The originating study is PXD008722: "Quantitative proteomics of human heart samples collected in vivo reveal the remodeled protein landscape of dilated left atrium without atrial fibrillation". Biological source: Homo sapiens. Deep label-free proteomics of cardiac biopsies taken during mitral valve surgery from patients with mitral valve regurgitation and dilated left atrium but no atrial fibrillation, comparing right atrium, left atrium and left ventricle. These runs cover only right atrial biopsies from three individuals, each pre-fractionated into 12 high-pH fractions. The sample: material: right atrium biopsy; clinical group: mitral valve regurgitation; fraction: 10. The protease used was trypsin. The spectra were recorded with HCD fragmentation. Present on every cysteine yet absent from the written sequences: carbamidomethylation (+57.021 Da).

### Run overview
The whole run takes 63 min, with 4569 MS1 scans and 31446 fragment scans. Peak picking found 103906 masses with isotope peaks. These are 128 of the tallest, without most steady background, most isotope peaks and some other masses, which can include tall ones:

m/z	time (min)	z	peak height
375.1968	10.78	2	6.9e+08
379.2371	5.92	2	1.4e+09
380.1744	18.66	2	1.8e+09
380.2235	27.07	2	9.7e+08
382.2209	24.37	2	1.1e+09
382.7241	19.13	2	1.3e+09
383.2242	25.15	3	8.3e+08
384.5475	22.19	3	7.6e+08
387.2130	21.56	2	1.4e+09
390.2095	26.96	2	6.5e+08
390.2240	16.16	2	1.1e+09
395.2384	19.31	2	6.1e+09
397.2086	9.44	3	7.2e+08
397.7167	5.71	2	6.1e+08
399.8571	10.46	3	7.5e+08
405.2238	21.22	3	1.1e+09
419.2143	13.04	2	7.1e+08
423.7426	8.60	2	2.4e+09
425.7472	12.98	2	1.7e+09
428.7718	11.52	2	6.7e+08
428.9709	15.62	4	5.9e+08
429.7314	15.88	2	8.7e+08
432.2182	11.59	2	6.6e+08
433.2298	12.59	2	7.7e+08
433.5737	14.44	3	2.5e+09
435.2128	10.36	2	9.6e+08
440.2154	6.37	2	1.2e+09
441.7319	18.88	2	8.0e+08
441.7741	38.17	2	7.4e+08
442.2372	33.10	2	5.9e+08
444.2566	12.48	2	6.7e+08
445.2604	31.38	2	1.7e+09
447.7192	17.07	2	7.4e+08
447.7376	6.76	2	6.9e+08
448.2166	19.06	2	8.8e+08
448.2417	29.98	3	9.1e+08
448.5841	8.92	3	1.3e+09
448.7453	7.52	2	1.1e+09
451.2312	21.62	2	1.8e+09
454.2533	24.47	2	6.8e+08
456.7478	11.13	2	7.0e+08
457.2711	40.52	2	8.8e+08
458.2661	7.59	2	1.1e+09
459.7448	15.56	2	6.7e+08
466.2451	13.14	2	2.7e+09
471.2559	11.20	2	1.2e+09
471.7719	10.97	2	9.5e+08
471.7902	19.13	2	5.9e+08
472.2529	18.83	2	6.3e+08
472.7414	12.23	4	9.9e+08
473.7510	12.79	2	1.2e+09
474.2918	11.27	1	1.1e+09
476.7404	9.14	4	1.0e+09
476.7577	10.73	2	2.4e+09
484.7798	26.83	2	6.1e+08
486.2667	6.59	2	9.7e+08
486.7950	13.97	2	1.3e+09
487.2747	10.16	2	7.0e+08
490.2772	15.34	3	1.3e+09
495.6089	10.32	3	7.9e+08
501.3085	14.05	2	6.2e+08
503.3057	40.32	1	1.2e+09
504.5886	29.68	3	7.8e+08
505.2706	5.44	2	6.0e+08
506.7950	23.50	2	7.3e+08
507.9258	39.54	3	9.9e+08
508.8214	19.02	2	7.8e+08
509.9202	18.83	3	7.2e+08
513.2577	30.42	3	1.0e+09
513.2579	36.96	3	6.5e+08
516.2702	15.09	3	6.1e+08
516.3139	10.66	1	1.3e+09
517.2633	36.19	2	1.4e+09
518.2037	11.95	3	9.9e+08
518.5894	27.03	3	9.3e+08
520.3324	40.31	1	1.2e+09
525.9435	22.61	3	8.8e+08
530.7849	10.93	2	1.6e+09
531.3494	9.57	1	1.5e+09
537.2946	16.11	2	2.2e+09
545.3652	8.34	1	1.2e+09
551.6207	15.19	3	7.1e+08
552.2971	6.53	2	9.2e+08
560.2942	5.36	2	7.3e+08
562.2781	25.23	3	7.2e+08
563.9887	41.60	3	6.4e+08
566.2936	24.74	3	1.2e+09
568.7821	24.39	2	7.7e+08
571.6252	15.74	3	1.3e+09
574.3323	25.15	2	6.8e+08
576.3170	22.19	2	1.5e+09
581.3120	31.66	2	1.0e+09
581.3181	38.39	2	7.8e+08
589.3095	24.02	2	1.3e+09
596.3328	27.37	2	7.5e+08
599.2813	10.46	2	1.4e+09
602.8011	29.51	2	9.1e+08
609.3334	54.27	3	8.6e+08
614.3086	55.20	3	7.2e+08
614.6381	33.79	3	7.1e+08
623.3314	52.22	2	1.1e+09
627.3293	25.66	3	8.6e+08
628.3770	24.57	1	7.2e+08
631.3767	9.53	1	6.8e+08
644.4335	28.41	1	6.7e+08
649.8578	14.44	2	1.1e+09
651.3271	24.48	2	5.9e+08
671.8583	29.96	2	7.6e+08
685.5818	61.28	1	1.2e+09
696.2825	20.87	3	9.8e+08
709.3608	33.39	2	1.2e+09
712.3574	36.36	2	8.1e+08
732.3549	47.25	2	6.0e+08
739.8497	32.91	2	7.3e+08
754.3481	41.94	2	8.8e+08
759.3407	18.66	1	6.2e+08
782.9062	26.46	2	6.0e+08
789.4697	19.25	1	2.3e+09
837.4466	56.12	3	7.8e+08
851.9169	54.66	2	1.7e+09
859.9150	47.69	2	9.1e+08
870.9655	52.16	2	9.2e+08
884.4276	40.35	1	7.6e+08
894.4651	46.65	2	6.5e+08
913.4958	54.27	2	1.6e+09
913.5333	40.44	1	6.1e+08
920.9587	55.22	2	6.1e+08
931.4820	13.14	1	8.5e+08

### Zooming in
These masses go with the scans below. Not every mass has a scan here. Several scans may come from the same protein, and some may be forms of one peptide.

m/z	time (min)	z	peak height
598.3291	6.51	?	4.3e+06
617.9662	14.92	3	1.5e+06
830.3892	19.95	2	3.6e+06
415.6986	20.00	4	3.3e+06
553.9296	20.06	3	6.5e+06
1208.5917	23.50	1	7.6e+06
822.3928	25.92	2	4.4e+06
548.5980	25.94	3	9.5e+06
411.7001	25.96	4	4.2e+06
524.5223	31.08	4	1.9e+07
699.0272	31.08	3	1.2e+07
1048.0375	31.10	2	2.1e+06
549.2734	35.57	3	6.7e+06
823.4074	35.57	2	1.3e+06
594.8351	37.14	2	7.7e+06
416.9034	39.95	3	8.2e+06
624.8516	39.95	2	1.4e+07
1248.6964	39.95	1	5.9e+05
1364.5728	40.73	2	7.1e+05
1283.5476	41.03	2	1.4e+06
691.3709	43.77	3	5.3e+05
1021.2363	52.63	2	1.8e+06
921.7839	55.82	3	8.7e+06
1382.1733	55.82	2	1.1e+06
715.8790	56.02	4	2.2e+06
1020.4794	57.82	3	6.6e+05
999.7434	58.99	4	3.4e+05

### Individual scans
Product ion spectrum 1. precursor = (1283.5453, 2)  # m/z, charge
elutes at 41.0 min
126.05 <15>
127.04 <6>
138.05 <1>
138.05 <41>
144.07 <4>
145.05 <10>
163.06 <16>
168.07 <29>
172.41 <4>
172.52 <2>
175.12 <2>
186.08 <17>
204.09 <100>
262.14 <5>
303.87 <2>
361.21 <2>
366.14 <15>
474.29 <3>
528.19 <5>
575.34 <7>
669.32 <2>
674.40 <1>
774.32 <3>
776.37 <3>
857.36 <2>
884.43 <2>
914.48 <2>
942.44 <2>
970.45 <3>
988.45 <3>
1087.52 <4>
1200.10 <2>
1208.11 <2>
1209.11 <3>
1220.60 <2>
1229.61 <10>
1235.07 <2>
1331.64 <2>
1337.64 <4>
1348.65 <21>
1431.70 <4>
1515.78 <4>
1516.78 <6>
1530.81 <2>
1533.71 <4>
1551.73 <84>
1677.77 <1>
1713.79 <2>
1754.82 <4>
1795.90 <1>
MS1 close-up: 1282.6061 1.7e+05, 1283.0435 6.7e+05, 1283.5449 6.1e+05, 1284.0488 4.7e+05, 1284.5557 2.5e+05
Fragment matches: 262.14 -> y2 +DK; 361.21 -> y3 +V; 474.29 -> y4 +L; 575.34 -> y5 +T; 674.40 -> y6 +V; 774.32 -> b6; 988.45 -> b8 +TL; 1087.52 -> b9 +V; 857.36 -> b7-18; 970.45 -> b8-18; 138.05 -> HexNAc fragment oxonium; 144.07 -> HexNAc fragment oxonium; 168.07 -> HexNAc-2H2O oxonium; 186.08 -> HexNAc-H2O oxonium; 204.09 -> HexNAc oxonium; 366.14 -> HexHexNAc oxonium; 528.19 -> Hex2HexNAc oxonium; 776.37 -> Y1(2+); 1348.65 -> Y0; 1551.73 -> Y1; 1754.82 -> Y2
Potential peptides:
1. VDWCN[Glycan:HexNAc2Hex5]VTLVDK selected as M+1 [strong]

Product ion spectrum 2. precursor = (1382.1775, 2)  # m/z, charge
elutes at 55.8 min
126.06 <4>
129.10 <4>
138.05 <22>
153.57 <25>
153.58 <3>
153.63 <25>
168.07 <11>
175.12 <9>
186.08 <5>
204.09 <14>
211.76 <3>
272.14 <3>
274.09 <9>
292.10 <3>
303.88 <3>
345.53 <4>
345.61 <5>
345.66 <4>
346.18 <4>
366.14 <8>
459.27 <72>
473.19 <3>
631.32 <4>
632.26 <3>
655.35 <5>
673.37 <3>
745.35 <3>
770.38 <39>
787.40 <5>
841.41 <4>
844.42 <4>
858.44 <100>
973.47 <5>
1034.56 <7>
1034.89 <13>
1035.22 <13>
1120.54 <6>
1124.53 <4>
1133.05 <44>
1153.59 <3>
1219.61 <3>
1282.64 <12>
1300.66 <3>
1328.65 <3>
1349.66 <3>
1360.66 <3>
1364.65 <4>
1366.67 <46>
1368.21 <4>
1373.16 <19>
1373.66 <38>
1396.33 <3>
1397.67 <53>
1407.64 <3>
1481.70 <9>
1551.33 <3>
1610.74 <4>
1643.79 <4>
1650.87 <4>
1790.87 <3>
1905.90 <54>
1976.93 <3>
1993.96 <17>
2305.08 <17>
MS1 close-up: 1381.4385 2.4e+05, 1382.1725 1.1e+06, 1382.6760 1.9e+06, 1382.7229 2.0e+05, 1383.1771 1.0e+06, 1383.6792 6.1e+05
Fragment matches: 175.12 -> y1 +R; 346.18 -> y3 +GN; 459.27 -> y4 +I; 631.32 -> y6 +GD; 787.40 -> y8 +GV; 858.44 -> y9 +A; 973.47 -> y10 +D; 1120.54 -> y11 +F; 1219.61 -> y12 +V; 1366.67 -> y13 +F; 1481.70 -> y14 +D; 1610.74 -> y15 +E; 1993.96 -> y19; 1133.05 -> y21(2+) +RD; 655.35 -> b6; 770.38 -> b7 +D; 1153.59 -> b11; 1282.64 -> b12 +E; 1397.67 -> b13 +D; 1643.79 -> b15 +FV; 1790.87 -> b16 +F; 1905.90 -> b17 +D; 1976.93 -> b18 +A; 2305.08 -> b22; 272.14 -> y2-17; 841.41 -> y9-17; 1124.53 -> y21-17(2+); 1373.16 -> parent-18(2+); 1373.66 -> parent-17(2+)
Potential peptides:
1. AQALDRDGNLVEDFVFDAGVGDIGNR [very strong]

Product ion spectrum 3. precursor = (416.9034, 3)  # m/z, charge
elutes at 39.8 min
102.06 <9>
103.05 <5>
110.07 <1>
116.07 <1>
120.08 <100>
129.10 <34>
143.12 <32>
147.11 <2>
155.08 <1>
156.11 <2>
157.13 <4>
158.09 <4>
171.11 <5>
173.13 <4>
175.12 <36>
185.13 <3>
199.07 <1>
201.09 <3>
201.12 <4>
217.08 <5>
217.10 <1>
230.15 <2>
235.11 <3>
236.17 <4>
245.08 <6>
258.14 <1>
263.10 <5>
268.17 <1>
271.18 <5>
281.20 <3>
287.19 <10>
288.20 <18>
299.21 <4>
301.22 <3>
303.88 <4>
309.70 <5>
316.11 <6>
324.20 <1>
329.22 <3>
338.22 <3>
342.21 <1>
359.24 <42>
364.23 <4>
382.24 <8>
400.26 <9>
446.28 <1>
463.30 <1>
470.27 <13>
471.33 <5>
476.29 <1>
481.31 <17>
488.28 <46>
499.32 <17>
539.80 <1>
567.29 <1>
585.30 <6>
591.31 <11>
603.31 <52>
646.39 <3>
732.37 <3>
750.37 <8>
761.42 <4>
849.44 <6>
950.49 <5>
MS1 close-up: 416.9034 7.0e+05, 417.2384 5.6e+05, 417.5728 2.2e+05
Fragment matches: 175.12 -> y1 +R; 288.20 -> y2 +I; 359.24 -> y3 +A; 488.28 -> y4 +E; 603.31 -> y5 +D; 750.37 -> y6 +F; 849.44 -> y7 +V; 950.49 -> y8 +T; 539.80 -> y9(2+) +K; 171.11 -> b2 +GL; 299.21 -> b3 +K; 400.26 -> b4 +T; 499.32 -> b5 +V; 646.39 -> b6 +F; 761.42 -> b7 +D; 158.09 -> y1-17; 271.18 -> y2-17; 342.21 -> y3-17; 470.27 -> y4-18; 585.30 -> y5-18; 732.37 -> y6-18; 281.20 -> b3-18; 382.24 -> b4-18; 481.31 -> b5-18; 143.12 -> a2; 471.33 -> a5; 157.13 -> int AI-28; 173.13 -> int TV-28; 185.13 -> int AI; 201.09 -> int EA; 201.12 -> int TV; 217.08 -> int DE-28; 230.15 -> int KT; 235.11 -> int FD-28; 245.08 -> int DE; 263.10 -> int FD; 316.11 -> int DEA; 329.22 -> int KTV; 476.29 -> int KTVF; 102.06 -> imm E; 120.08 -> imm F
Potential peptides:
1. GLKTVFDEAIR [very strong]

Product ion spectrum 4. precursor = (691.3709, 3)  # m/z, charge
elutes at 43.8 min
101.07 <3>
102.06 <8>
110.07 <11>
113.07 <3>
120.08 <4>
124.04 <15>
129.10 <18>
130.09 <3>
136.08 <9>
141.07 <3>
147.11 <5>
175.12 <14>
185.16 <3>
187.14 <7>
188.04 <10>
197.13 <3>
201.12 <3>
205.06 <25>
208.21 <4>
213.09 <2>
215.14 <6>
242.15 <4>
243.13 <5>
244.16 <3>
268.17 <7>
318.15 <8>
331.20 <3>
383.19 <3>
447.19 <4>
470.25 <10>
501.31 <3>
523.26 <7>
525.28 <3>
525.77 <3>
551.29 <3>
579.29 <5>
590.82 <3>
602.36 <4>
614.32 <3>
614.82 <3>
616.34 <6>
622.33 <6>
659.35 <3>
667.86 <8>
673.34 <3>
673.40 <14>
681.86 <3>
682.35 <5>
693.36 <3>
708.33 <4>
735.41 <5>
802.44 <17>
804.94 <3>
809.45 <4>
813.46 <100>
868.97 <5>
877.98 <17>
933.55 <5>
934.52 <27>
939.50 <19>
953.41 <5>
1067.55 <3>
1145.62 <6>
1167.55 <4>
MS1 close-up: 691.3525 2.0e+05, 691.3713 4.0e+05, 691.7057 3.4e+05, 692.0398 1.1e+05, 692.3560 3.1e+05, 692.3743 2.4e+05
Fragment matches: -
Potential peptides: no confident match

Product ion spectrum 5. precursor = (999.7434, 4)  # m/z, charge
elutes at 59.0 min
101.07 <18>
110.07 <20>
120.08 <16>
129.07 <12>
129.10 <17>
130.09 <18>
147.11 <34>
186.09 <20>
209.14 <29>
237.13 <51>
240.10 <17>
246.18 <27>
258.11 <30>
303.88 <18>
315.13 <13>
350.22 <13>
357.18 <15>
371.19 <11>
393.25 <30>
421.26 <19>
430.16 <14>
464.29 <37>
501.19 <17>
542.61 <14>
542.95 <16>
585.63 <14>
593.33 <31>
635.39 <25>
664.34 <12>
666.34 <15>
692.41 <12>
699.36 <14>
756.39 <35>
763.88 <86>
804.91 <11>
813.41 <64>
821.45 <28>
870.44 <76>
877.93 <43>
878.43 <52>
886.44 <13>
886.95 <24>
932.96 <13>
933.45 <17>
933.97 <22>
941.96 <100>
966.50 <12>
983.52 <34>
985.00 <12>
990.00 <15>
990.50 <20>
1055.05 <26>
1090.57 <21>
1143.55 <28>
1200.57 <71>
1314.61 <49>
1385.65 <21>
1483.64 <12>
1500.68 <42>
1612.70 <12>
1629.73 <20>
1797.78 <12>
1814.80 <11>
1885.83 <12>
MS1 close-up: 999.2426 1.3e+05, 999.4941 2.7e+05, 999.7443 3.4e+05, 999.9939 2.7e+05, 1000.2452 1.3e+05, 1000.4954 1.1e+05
Fragment matches: -
Potential peptides: not identified

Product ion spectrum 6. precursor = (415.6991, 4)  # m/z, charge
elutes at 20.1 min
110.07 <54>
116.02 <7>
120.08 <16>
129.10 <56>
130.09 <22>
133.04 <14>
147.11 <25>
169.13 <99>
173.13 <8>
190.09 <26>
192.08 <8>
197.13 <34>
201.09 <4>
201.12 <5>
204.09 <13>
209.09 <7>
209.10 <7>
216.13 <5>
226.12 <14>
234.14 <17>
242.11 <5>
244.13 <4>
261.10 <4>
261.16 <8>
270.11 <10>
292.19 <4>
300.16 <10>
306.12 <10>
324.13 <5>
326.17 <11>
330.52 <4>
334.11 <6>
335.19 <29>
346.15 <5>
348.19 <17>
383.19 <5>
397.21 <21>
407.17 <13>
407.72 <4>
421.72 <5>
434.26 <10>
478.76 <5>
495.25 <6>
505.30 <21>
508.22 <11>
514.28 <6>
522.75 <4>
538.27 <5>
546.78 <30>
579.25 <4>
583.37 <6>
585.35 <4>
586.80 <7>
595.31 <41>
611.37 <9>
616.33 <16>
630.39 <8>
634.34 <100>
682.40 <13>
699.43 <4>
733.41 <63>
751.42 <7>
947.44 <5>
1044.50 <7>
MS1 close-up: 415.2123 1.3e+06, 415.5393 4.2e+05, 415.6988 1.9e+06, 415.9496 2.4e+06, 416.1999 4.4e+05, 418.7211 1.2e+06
Fragment matches: 147.11 -> y1 +K; 261.16 -> y2 +N; 348.19 -> y3 +S; 508.22 -> y4 +C; 579.25 -> y5 +A; 546.78 -> y9(2+); 595.31 -> y10(2+) +P; 397.21 -> y10(3+); 129.10 -> y1-18; 130.09 -> y1-17; 244.13 -> y2-17; 538.27 -> y9-17(2+); 586.80 -> y10-17(2+); 270.11 -> b3-64; 407.17 -> b4-64; 324.13 -> b6-18(2+); 585.35 -> int PRLFA; 611.37 -> int PPRLF; 682.40 -> int PPRLFA; 110.07 -> imm H; 120.08 -> imm F; 133.04 -> imm C(cam)
Potential peptides:
1. M[Oxidation]DAHPPRLFACSNK [very strong]

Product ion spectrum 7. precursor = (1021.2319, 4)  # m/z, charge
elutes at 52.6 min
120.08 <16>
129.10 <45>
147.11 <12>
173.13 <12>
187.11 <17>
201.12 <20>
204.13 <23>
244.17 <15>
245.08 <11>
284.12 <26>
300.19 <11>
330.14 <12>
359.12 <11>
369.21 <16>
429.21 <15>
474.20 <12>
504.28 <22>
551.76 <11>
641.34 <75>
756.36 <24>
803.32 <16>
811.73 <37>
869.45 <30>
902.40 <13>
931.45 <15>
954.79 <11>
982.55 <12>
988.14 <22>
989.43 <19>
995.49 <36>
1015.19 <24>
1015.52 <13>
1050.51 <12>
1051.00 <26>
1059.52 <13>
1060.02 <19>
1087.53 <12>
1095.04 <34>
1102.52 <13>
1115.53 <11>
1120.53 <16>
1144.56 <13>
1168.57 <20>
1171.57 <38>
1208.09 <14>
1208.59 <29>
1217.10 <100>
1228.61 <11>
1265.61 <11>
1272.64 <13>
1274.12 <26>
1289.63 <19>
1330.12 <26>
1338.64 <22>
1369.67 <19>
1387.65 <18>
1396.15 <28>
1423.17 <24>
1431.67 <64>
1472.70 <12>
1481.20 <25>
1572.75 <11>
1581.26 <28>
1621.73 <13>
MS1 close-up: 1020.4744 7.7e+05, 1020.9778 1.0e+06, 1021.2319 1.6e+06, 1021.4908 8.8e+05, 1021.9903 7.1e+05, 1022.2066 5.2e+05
Fragment matches: 147.11 -> y1 +K; 204.13 -> y2 +G; 504.28 -> y5 +GKD; 641.34 -> y6 +H; 756.36 -> y7 +D; 869.45 -> y8 +L; 1289.63 -> y11 +CFI; 995.49 -> y18(2+); 1059.52 -> y19(2+) +Q; 1095.04 -> y20(2+) +A; 1168.57 -> y21(2+) +F; 1217.10 -> y22(2+) +P; 811.73 -> y22(3+); 1274.12 -> y23(2+) +N; 1338.64 -> y24(2+) +E; 1396.15 -> y25(2+) +D; 1431.67 -> y26(2+) +A; 954.79 -> y26(3+); 1481.20 -> y27(2+) +V; 1581.26 -> y29(2+) +SL; 1087.53 -> y30(3+) +V; 187.11 -> b2 +VS; 429.21 -> b5 +NGA; 1120.53 -> b12; 129.10 -> y1-18; 1050.51 -> y19-18(2+); 1051.00 -> y19-17(2+); 1208.09 -> y22-18(2+); 1208.59 -> y22-17(2+); 1423.17 -> y26-17(2+); 1472.70 -> y27-17(2+); 1572.75 -> y29-17(2+); 284.12 -> b3-17; 902.40 -> b10-18; 989.43 -> b11-18; 1102.52 -> b12-18; 1387.65 -> b15-18; 1265.61 -> b26-18(2+); 1330.12 -> b27-18(2+); 173.13 -> int SL-28; 201.12 -> int SL; 245.08 -> int DE; 300.19 -> int VSL; 330.14 -> int SNGA; 359.12 -> int DEN; 120.08 -> imm F; 1060.02 -> y19(2+) 13C
Potential peptides:
1. VSNGAGTM[Oxidation]SVSLVADENPFAQGALKSEDCFILDHGKDGK selected as M+1 [strong]

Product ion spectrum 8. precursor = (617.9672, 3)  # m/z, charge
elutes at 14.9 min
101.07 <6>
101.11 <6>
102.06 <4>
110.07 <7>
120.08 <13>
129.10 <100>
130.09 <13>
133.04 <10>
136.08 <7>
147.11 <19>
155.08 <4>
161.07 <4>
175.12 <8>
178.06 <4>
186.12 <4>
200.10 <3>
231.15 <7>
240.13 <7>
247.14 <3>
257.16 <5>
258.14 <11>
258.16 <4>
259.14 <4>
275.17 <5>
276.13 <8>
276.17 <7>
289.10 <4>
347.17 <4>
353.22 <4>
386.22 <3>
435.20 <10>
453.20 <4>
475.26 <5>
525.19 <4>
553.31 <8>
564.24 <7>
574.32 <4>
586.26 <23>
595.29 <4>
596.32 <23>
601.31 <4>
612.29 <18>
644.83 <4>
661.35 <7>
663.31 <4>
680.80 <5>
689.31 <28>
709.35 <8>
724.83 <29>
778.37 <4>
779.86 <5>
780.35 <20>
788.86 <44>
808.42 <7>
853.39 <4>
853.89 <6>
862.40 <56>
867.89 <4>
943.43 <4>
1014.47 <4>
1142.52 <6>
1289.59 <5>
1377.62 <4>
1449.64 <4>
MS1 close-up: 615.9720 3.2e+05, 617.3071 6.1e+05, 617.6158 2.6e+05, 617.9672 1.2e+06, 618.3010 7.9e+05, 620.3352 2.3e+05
Fragment matches: 147.11 -> y1 +K; 275.17 -> y2 +Q; 435.20 -> y3 +C; 564.24 -> y4 +E; 663.31 -> y5 +V; 1377.62 -> y11; 689.31 -> y11(2+); 724.83 -> y12(2+) +A; 788.86 -> y13(2+) +Q; 862.40 -> y14(2+) +F; 276.17 -> b2 +KF; 475.26 -> b4 +QA; 595.29 -> b10(2+); 644.83 -> b11(2+) +V; 709.35 -> b12(2+) +E; 853.39 -> b14(2+) +CQ; 129.10 -> y1-18; 130.09 -> y1-17; 257.16 -> y2-18; 258.14 -> y2-17; 680.80 -> y11-17(2+); 779.86 -> y13-18(2+); 853.89 -> y14-17(2+); 258.16 -> b2-18; 259.14 -> b2-17; 386.22 -> b3-18; 780.35 -> b13-18(2+); 101.11 -> a1; 612.29 -> parent-17(3+); 200.10 -> int QA; 240.13 -> int APA; 276.13 -> int FQ; 289.10 -> int CQ; 347.17 -> int FQA; 101.07 -> imm Q; 102.06 -> imm E; 120.08 -> imm F; 133.04 -> imm C(cam)
Potential peptides:
1. KFQAPARETCVECQK [very strong]

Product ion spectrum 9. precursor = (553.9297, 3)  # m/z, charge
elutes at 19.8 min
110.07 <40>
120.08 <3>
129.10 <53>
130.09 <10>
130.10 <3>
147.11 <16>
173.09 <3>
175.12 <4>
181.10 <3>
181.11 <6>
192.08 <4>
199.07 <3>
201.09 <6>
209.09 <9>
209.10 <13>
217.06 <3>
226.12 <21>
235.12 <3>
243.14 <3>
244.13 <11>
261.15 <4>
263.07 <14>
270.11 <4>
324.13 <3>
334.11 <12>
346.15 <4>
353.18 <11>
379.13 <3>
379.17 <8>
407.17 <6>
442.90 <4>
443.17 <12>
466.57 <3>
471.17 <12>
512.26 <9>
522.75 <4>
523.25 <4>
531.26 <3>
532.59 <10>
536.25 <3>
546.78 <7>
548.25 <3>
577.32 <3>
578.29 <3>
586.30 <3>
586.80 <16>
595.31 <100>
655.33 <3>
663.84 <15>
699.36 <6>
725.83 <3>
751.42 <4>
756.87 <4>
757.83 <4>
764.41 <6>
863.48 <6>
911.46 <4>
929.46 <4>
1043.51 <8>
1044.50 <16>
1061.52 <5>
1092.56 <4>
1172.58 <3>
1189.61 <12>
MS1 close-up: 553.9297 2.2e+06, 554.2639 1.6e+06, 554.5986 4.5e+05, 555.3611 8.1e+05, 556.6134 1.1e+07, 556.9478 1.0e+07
Same neutral mass as scan 6, at another charge and at about the same time. The peaks in common include scan 6's y1, y2, y9(2+) and y10(2+).
Fragment matches: 147.11 -> y1 +K; 261.15 -> y2 +N; 1092.56 -> y9; 546.78 -> y9(2+); 1189.61 -> y10 +P; 595.31 -> y10(2+); 663.84 -> y11(2+) +H; 442.90 -> y11(3+); 699.36 -> y12(2+) +A; 466.57 -> y12(3+); 756.87 -> y13(2+) +D; 263.07 -> b2 +M[Oxidation]D; 334.11 -> b3 +A; 471.17 -> b4 +H; 129.10 -> y1-18; 130.09 -> y1-17; 243.14 -> y2-18; 244.13 -> y2-17; 1172.58 -> y10-17; 586.30 -> y10-18(2+); 586.80 -> y10-17(2+); 655.33 -> y11-17(2+); 199.07 -> b2-64; 270.11 -> b3-64; 407.17 -> b4-64; 443.17 -> a4; 532.59 -> parent-64(3+); 548.25 -> parent-17(3+); 181.11 -> int AH-28; 209.10 -> int AH; 235.12 -> int HP; 324.13 -> int DAH; 110.07 -> imm H; 120.08 -> imm F
Potential peptides:
1. M[Oxidation]DAHPPRLFACSNK [very strong]

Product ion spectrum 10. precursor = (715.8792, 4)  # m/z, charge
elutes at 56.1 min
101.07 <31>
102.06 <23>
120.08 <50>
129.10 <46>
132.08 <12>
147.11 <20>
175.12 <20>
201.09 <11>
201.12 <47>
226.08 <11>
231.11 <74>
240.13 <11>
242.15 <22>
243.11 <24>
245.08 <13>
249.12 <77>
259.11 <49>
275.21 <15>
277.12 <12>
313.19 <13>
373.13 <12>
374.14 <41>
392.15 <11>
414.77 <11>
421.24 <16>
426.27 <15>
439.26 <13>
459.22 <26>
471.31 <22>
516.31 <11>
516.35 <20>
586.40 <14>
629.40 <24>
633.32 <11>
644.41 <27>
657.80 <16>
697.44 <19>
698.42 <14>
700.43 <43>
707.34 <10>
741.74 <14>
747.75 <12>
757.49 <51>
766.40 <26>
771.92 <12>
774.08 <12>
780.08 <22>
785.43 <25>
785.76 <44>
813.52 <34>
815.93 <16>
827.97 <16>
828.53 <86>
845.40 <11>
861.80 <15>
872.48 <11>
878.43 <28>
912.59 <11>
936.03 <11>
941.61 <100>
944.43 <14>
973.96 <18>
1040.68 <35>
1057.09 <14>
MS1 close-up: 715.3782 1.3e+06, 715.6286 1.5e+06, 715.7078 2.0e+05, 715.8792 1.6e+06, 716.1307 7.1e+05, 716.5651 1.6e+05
Fragment matches: -
Potential peptides: unidentified

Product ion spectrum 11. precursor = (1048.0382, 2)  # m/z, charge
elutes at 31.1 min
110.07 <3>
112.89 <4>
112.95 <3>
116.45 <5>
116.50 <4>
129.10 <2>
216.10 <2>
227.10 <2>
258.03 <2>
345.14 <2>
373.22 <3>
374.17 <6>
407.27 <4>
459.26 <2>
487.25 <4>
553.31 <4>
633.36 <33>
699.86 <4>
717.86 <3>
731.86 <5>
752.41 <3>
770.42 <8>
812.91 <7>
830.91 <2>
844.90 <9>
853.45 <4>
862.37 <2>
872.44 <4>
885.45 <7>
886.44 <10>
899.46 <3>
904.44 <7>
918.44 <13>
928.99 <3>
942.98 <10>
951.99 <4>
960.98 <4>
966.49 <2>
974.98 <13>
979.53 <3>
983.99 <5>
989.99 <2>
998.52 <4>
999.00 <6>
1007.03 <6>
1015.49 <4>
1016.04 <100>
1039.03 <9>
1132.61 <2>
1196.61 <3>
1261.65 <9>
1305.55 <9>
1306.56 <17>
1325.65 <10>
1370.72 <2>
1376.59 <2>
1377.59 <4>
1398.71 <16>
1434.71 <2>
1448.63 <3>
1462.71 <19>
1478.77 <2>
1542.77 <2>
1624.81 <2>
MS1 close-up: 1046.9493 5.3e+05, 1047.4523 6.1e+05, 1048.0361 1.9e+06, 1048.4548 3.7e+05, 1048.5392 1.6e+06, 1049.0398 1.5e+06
Fragment matches: 407.27 -> y3 +FLK; 633.36 -> y5 +PE; 770.42 -> y6 +H; 899.46 -> y7 +E; 1542.77 -> y13; 885.45 -> y15(2+) +AR; 553.31 -> b5; 1196.61 -> b11; 1325.65 -> b12 +E; 1462.71 -> b13 +H; 731.86 -> b13(2+); 844.90 -> b15(2+) +PE; 918.44 -> b16(2+) +F; 974.98 -> b17(2+) +L; 129.10 -> y1-18; 752.41 -> y6-18; 1478.77 -> y13-64; 853.45 -> y15-64(2+); 989.99 -> y17-17(2+); 1132.61 -> b11-64; 1261.65 -> b12-64; 1398.71 -> b13-64; 1624.81 -> b15-64; 1434.71 -> a13; 1016.04 -> parent-64(2+); 1039.03 -> parent-18(2+); 374.17 -> int PEF; 487.25 -> int PEFL; 110.07 -> imm H
Potential peptides:
1. VPEARPNSM[Oxidation]VVEHPEFLK [very strong]
Looks chimeric with: SQEATEAAPSCVGDMADTPR [z=2] - 216.10 -> b2; 345.14 -> b3; 373.22 -> y3; 862.37 -> y8; 1305.55 -> y12; 1376.59 -> y13

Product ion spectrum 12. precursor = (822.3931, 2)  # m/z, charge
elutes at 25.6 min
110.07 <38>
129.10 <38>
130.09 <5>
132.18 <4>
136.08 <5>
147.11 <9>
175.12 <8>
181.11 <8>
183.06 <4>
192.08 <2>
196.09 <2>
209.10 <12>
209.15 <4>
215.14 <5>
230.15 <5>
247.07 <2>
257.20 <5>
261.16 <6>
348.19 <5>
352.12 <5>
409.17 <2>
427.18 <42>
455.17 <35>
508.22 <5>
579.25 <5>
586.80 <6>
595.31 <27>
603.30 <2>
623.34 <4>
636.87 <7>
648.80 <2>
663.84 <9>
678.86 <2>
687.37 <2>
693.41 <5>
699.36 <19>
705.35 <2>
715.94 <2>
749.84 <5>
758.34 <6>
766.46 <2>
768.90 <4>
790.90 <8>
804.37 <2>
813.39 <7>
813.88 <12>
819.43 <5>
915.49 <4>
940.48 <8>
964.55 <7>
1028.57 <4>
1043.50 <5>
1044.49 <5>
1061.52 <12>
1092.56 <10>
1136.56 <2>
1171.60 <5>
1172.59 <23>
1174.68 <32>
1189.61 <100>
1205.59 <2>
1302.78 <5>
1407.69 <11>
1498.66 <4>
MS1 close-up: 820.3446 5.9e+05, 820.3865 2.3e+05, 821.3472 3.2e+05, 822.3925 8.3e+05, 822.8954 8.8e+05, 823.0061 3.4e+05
Against scan 9, this peptide measures about 16.00 Da lighter. Shared peaks include that scan's y1, y2, y9, y10, y10(2+), y11(2+) and y12(2+). Shifted by that mass: scan 9's b2 to 247.07, b4 to 455.17.
Fragment matches: 147.11 -> y1 +K; 261.16 -> y2 +N; 348.19 -> y3 +S; 508.22 -> y4 +C; 579.25 -> y5 +A; 1092.56 -> y9; 1189.61 -> y10 +P; 595.31 -> y10(2+); 663.84 -> y11(2+) +H; 699.36 -> y12(2+) +A; 247.07 -> b2 +MD; 455.17 -> b4 +AH; 1136.56 -> b10; 648.80 -> b11(2+) +C; 129.10 -> y1-18; 130.09 -> y1-17; 1171.60 -> y10-18; 1172.59 -> y10-17; 586.80 -> y10-17(2+); 427.18 -> a4; 813.39 -> parent-18(2+); 813.88 -> parent-17(2+); 181.11 -> int AH-28; 209.10 -> int AH; 110.07 -> imm H
Potential peptides:
1. MDAHPPRLFACSNK [very strong]

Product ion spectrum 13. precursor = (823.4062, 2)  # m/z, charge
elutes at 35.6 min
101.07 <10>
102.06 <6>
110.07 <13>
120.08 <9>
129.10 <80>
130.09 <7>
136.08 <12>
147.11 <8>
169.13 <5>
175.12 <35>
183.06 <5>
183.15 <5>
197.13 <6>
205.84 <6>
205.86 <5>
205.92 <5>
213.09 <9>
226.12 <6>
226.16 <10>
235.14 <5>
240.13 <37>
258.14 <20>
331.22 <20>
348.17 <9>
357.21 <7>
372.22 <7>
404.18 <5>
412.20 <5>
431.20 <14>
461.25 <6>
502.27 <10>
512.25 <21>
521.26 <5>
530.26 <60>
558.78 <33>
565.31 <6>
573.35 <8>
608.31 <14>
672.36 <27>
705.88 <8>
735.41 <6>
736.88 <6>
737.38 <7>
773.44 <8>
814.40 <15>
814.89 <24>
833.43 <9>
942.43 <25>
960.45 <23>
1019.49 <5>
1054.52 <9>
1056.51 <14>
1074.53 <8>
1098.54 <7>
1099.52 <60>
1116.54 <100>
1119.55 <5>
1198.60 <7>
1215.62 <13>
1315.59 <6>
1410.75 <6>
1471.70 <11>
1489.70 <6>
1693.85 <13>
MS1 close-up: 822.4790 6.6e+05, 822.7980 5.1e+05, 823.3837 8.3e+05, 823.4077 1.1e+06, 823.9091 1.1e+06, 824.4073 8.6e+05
Fragment matches: 175.12 -> y1 +R; 331.22 -> y2 +R; 573.35 -> y4 +IE; 833.43 -> y6 +ME; 1019.49 -> y8 +GE; 1116.54 -> y9 +P; 558.78 -> y9(2+); 1215.62 -> y10 +V; 608.31 -> y10(2+); 672.36 -> y11(2+) +K; 736.88 -> y12(2+) +E; 431.20 -> b3 +[Acetyl]-MEK; 530.26 -> b4 +V; 1315.59 -> b11; 1471.70 -> b12 +R; 1098.54 -> y9-18; 1099.52 -> y9-17; 1198.60 -> y10-17; 512.25 -> b4-18; 502.27 -> a4; 814.40 -> parent-18(2+); 814.89 -> parent-17(2+); 169.13 -> int VP-28; 197.13 -> int VP; 240.13 -> int EK-18; 258.14 -> int EK; 357.21 -> int EKV; 102.06 -> imm E; 737.38 -> y12(2+) 13C
Potential peptides:
1. [Acetyl]-MEKVPGEMEIERR [very strong]

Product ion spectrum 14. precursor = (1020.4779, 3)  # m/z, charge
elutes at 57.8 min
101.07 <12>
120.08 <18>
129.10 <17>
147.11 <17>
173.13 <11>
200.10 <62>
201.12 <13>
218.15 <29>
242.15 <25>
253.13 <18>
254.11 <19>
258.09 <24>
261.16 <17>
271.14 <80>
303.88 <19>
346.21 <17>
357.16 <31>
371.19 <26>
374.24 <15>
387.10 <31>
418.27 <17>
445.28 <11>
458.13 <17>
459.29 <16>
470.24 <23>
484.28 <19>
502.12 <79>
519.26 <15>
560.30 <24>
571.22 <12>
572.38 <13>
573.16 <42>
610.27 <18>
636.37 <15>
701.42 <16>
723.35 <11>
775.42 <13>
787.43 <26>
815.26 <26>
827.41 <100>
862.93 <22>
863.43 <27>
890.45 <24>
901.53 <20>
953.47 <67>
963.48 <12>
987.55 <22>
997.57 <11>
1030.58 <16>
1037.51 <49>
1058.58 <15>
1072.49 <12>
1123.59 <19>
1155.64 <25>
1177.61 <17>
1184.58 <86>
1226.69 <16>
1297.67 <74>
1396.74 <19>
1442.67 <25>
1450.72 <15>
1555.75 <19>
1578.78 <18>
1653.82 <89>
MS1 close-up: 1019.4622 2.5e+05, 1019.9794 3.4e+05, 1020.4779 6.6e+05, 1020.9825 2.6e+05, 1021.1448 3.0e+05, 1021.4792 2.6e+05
Fragment matches: 147.11 -> y1 +K; 218.15 -> y2 +A; 346.21 -> y3 +Q; 459.29 -> y4 +L; 572.38 -> y5 +L; 701.42 -> y6 +E; 901.53 -> y8 +TV; 1030.58 -> y9 +E; 1177.61 -> y10 +M[Oxidation]; 1450.72 -> y12 +CL; 1578.78 -> y14 +GA; 387.10 -> b3 +CDQ[Ammonia-loss]; 502.12 -> b4 +D; 573.16 -> b5 +A; 815.26 -> b7 +QN; 129.10 -> y1-18; 201.12 -> y2-17; 242.15 -> int AGL; 484.28 -> int ELLQ; 101.07 -> imm Q
Potential peptides:
1. CDQ[Ammonia-loss]DAQNPLSAGLQGACLM[Oxidation]ETVELLQAK [moderate]

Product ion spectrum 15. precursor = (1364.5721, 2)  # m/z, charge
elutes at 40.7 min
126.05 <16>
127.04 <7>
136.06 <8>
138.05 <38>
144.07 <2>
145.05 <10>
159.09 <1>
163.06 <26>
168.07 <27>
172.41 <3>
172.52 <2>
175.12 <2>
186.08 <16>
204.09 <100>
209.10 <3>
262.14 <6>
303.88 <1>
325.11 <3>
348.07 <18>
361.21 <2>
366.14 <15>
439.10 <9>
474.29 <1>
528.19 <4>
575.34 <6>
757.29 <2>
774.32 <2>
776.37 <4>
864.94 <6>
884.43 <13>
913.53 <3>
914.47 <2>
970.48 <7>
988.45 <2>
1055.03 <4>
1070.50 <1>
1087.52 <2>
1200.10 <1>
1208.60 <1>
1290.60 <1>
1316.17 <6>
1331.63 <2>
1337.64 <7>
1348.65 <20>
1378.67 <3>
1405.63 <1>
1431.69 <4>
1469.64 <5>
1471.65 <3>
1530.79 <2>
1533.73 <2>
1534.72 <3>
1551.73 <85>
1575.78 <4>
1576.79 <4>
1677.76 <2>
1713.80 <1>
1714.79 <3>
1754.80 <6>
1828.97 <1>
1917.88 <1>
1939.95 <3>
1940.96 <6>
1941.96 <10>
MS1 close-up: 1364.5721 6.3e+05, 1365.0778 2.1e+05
Fragment matches: 262.14 -> y2 +DK; 361.21 -> y3 +V; 474.29 -> y4 +L; 575.34 -> y5 +T; 774.32 -> b6; 988.45 -> b8 +TL; 1087.52 -> b9 +V; 757.29 -> b6-17; 1070.50 -> b9-17; 138.05 -> HexNAc fragment oxonium; 144.07 -> HexNAc fragment oxonium; 168.07 -> HexNAc-2H2O oxonium; 186.08 -> HexNAc-H2O oxonium; 204.09 -> HexNAc oxonium; 366.14 -> HexHexNAc oxonium; 528.19 -> Hex2HexNAc oxonium; 776.37 -> Y1(2+); 1348.65 -> Y0; 1551.73 -> Y1; 1754.80 -> Y2; 159.09 -> imm W
Potential peptides:
1. VDWCN[Glycan:HexNAc2Hex6]VTLVDK selected as M+1 [strong]

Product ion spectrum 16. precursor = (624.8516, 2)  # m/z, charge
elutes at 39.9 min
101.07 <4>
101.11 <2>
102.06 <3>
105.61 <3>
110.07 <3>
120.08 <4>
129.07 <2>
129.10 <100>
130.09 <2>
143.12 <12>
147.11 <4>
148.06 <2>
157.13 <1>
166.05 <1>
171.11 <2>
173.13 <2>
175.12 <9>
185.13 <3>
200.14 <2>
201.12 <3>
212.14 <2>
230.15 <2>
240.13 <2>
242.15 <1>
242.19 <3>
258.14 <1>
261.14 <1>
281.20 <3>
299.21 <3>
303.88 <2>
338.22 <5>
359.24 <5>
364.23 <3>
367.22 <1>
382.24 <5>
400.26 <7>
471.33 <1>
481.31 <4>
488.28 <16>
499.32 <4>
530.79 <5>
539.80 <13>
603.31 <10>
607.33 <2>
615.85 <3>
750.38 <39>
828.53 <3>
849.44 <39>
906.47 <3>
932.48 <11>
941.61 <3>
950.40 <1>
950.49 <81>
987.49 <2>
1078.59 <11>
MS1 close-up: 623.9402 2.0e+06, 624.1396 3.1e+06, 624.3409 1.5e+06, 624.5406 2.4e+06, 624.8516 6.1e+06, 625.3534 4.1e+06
Same neutral mass as scan 3, in a different charge state and at about the same time. Recurring here: that scan's y1, y3, y4, y5, y6, y7, y8 and y9(2+).
Fragment matches: 175.12 -> y1 +R; 359.24 -> y3 +AI; 488.28 -> y4 +E; 603.31 -> y5 +D; 750.38 -> y6 +F; 849.44 -> y7 +V; 950.49 -> y8 +T; 1078.59 -> y9 +K; 539.80 -> y9(2+); 171.11 -> b2 +GL; 299.21 -> b3 +K; 400.26 -> b4 +T; 499.32 -> b5 +V; 932.48 -> y8-18; 530.79 -> y9-18(2+); 281.20 -> b3-18; 382.24 -> b4-18; 481.31 -> b5-18; 143.12 -> a2; 471.33 -> a5; 615.85 -> parent-18(2+); 157.13 -> int AI-28; 173.13 -> int TV-28; 185.13 -> int AI; 201.12 -> int TV; 212.14 -> int KT-18; 230.15 -> int KT; 242.19 -> int LK; 101.11 -> imm K; 102.06 -> imm E; 120.08 -> imm F
Potential peptides:
1. GLKTVFDEAIR [very strong]

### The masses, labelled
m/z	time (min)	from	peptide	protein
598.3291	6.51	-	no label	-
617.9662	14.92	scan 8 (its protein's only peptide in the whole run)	KFQAPARETCVECQK	LIMA1 (rests on one peptide)
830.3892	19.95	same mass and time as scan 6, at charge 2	M[Oxidation]DAHPPRLFACSNK	GSN
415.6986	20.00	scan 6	M[Oxidation]DAHPPRLFACSNK	GSN
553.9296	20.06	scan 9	M[Oxidation]DAHPPRLFACSNK	GSN
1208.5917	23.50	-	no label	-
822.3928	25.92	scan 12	MDAHPPRLFACSNK	GSN
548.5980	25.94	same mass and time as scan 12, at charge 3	MDAHPPRLFACSNK	GSN
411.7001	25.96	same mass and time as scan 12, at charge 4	MDAHPPRLFACSNK	GSN
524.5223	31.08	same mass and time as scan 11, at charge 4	VPEARPNSM[Oxidation]VVEHPEFLK	GSN
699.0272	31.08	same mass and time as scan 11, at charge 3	VPEARPNSM[Oxidation]VVEHPEFLK	GSN
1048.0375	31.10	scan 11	VPEARPNSM[Oxidation]VVEHPEFLK	GSN
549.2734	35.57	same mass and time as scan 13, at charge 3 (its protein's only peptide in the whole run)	[Acetyl]-MEKVPGEMEIERR	CYGB (rests on one peptide)
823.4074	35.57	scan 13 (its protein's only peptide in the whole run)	[Acetyl]-MEKVPGEMEIERR	CYGB (rests on one peptide)
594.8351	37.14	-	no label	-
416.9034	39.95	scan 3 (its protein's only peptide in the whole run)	GLKTVFDEAIR	RAC1 (or a close relative) (rests on one peptide)
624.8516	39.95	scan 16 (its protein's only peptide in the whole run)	GLKTVFDEAIR	RAC1 (or a close relative) (rests on one peptide)
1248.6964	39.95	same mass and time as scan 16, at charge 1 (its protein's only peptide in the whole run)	GLKTVFDEAIR	RAC1 (or a close relative) (rests on one peptide)
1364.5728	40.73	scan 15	VDWCN[Glycan:HexNAc2Hex6]VTLVDK selected as M+1	SGCA
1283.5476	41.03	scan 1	VDWCN[Glycan:HexNAc2Hex5]VTLVDK selected as M+1	SGCA
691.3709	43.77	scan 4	no label	-
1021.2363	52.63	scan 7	VSNGAGTM[Oxidation]SVSLVADENPFAQGALKSEDCFILDHGKDGK selected as M+1	GSN
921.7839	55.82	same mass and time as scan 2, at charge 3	AQALDRDGNLVEDFVFDAGVGDIGNR	L2HGDH
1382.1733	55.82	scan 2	AQALDRDGNLVEDFVFDAGVGDIGNR	L2HGDH
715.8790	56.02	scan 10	no label	-
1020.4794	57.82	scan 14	CDQ[Ammonia-loss]DAQNPLSAGLQGACLM[Oxidation]ETVELLQAK (uncertain)	DCTN2, if the peptide is right
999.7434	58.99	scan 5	no label	-

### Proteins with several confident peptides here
- Scans 6, 7, 9, 11 and 12: 3 peptides of Gelsolin (GSN, P06396). These scans cover residues 44-61, 303-341 and 662-675 of its 782 residues.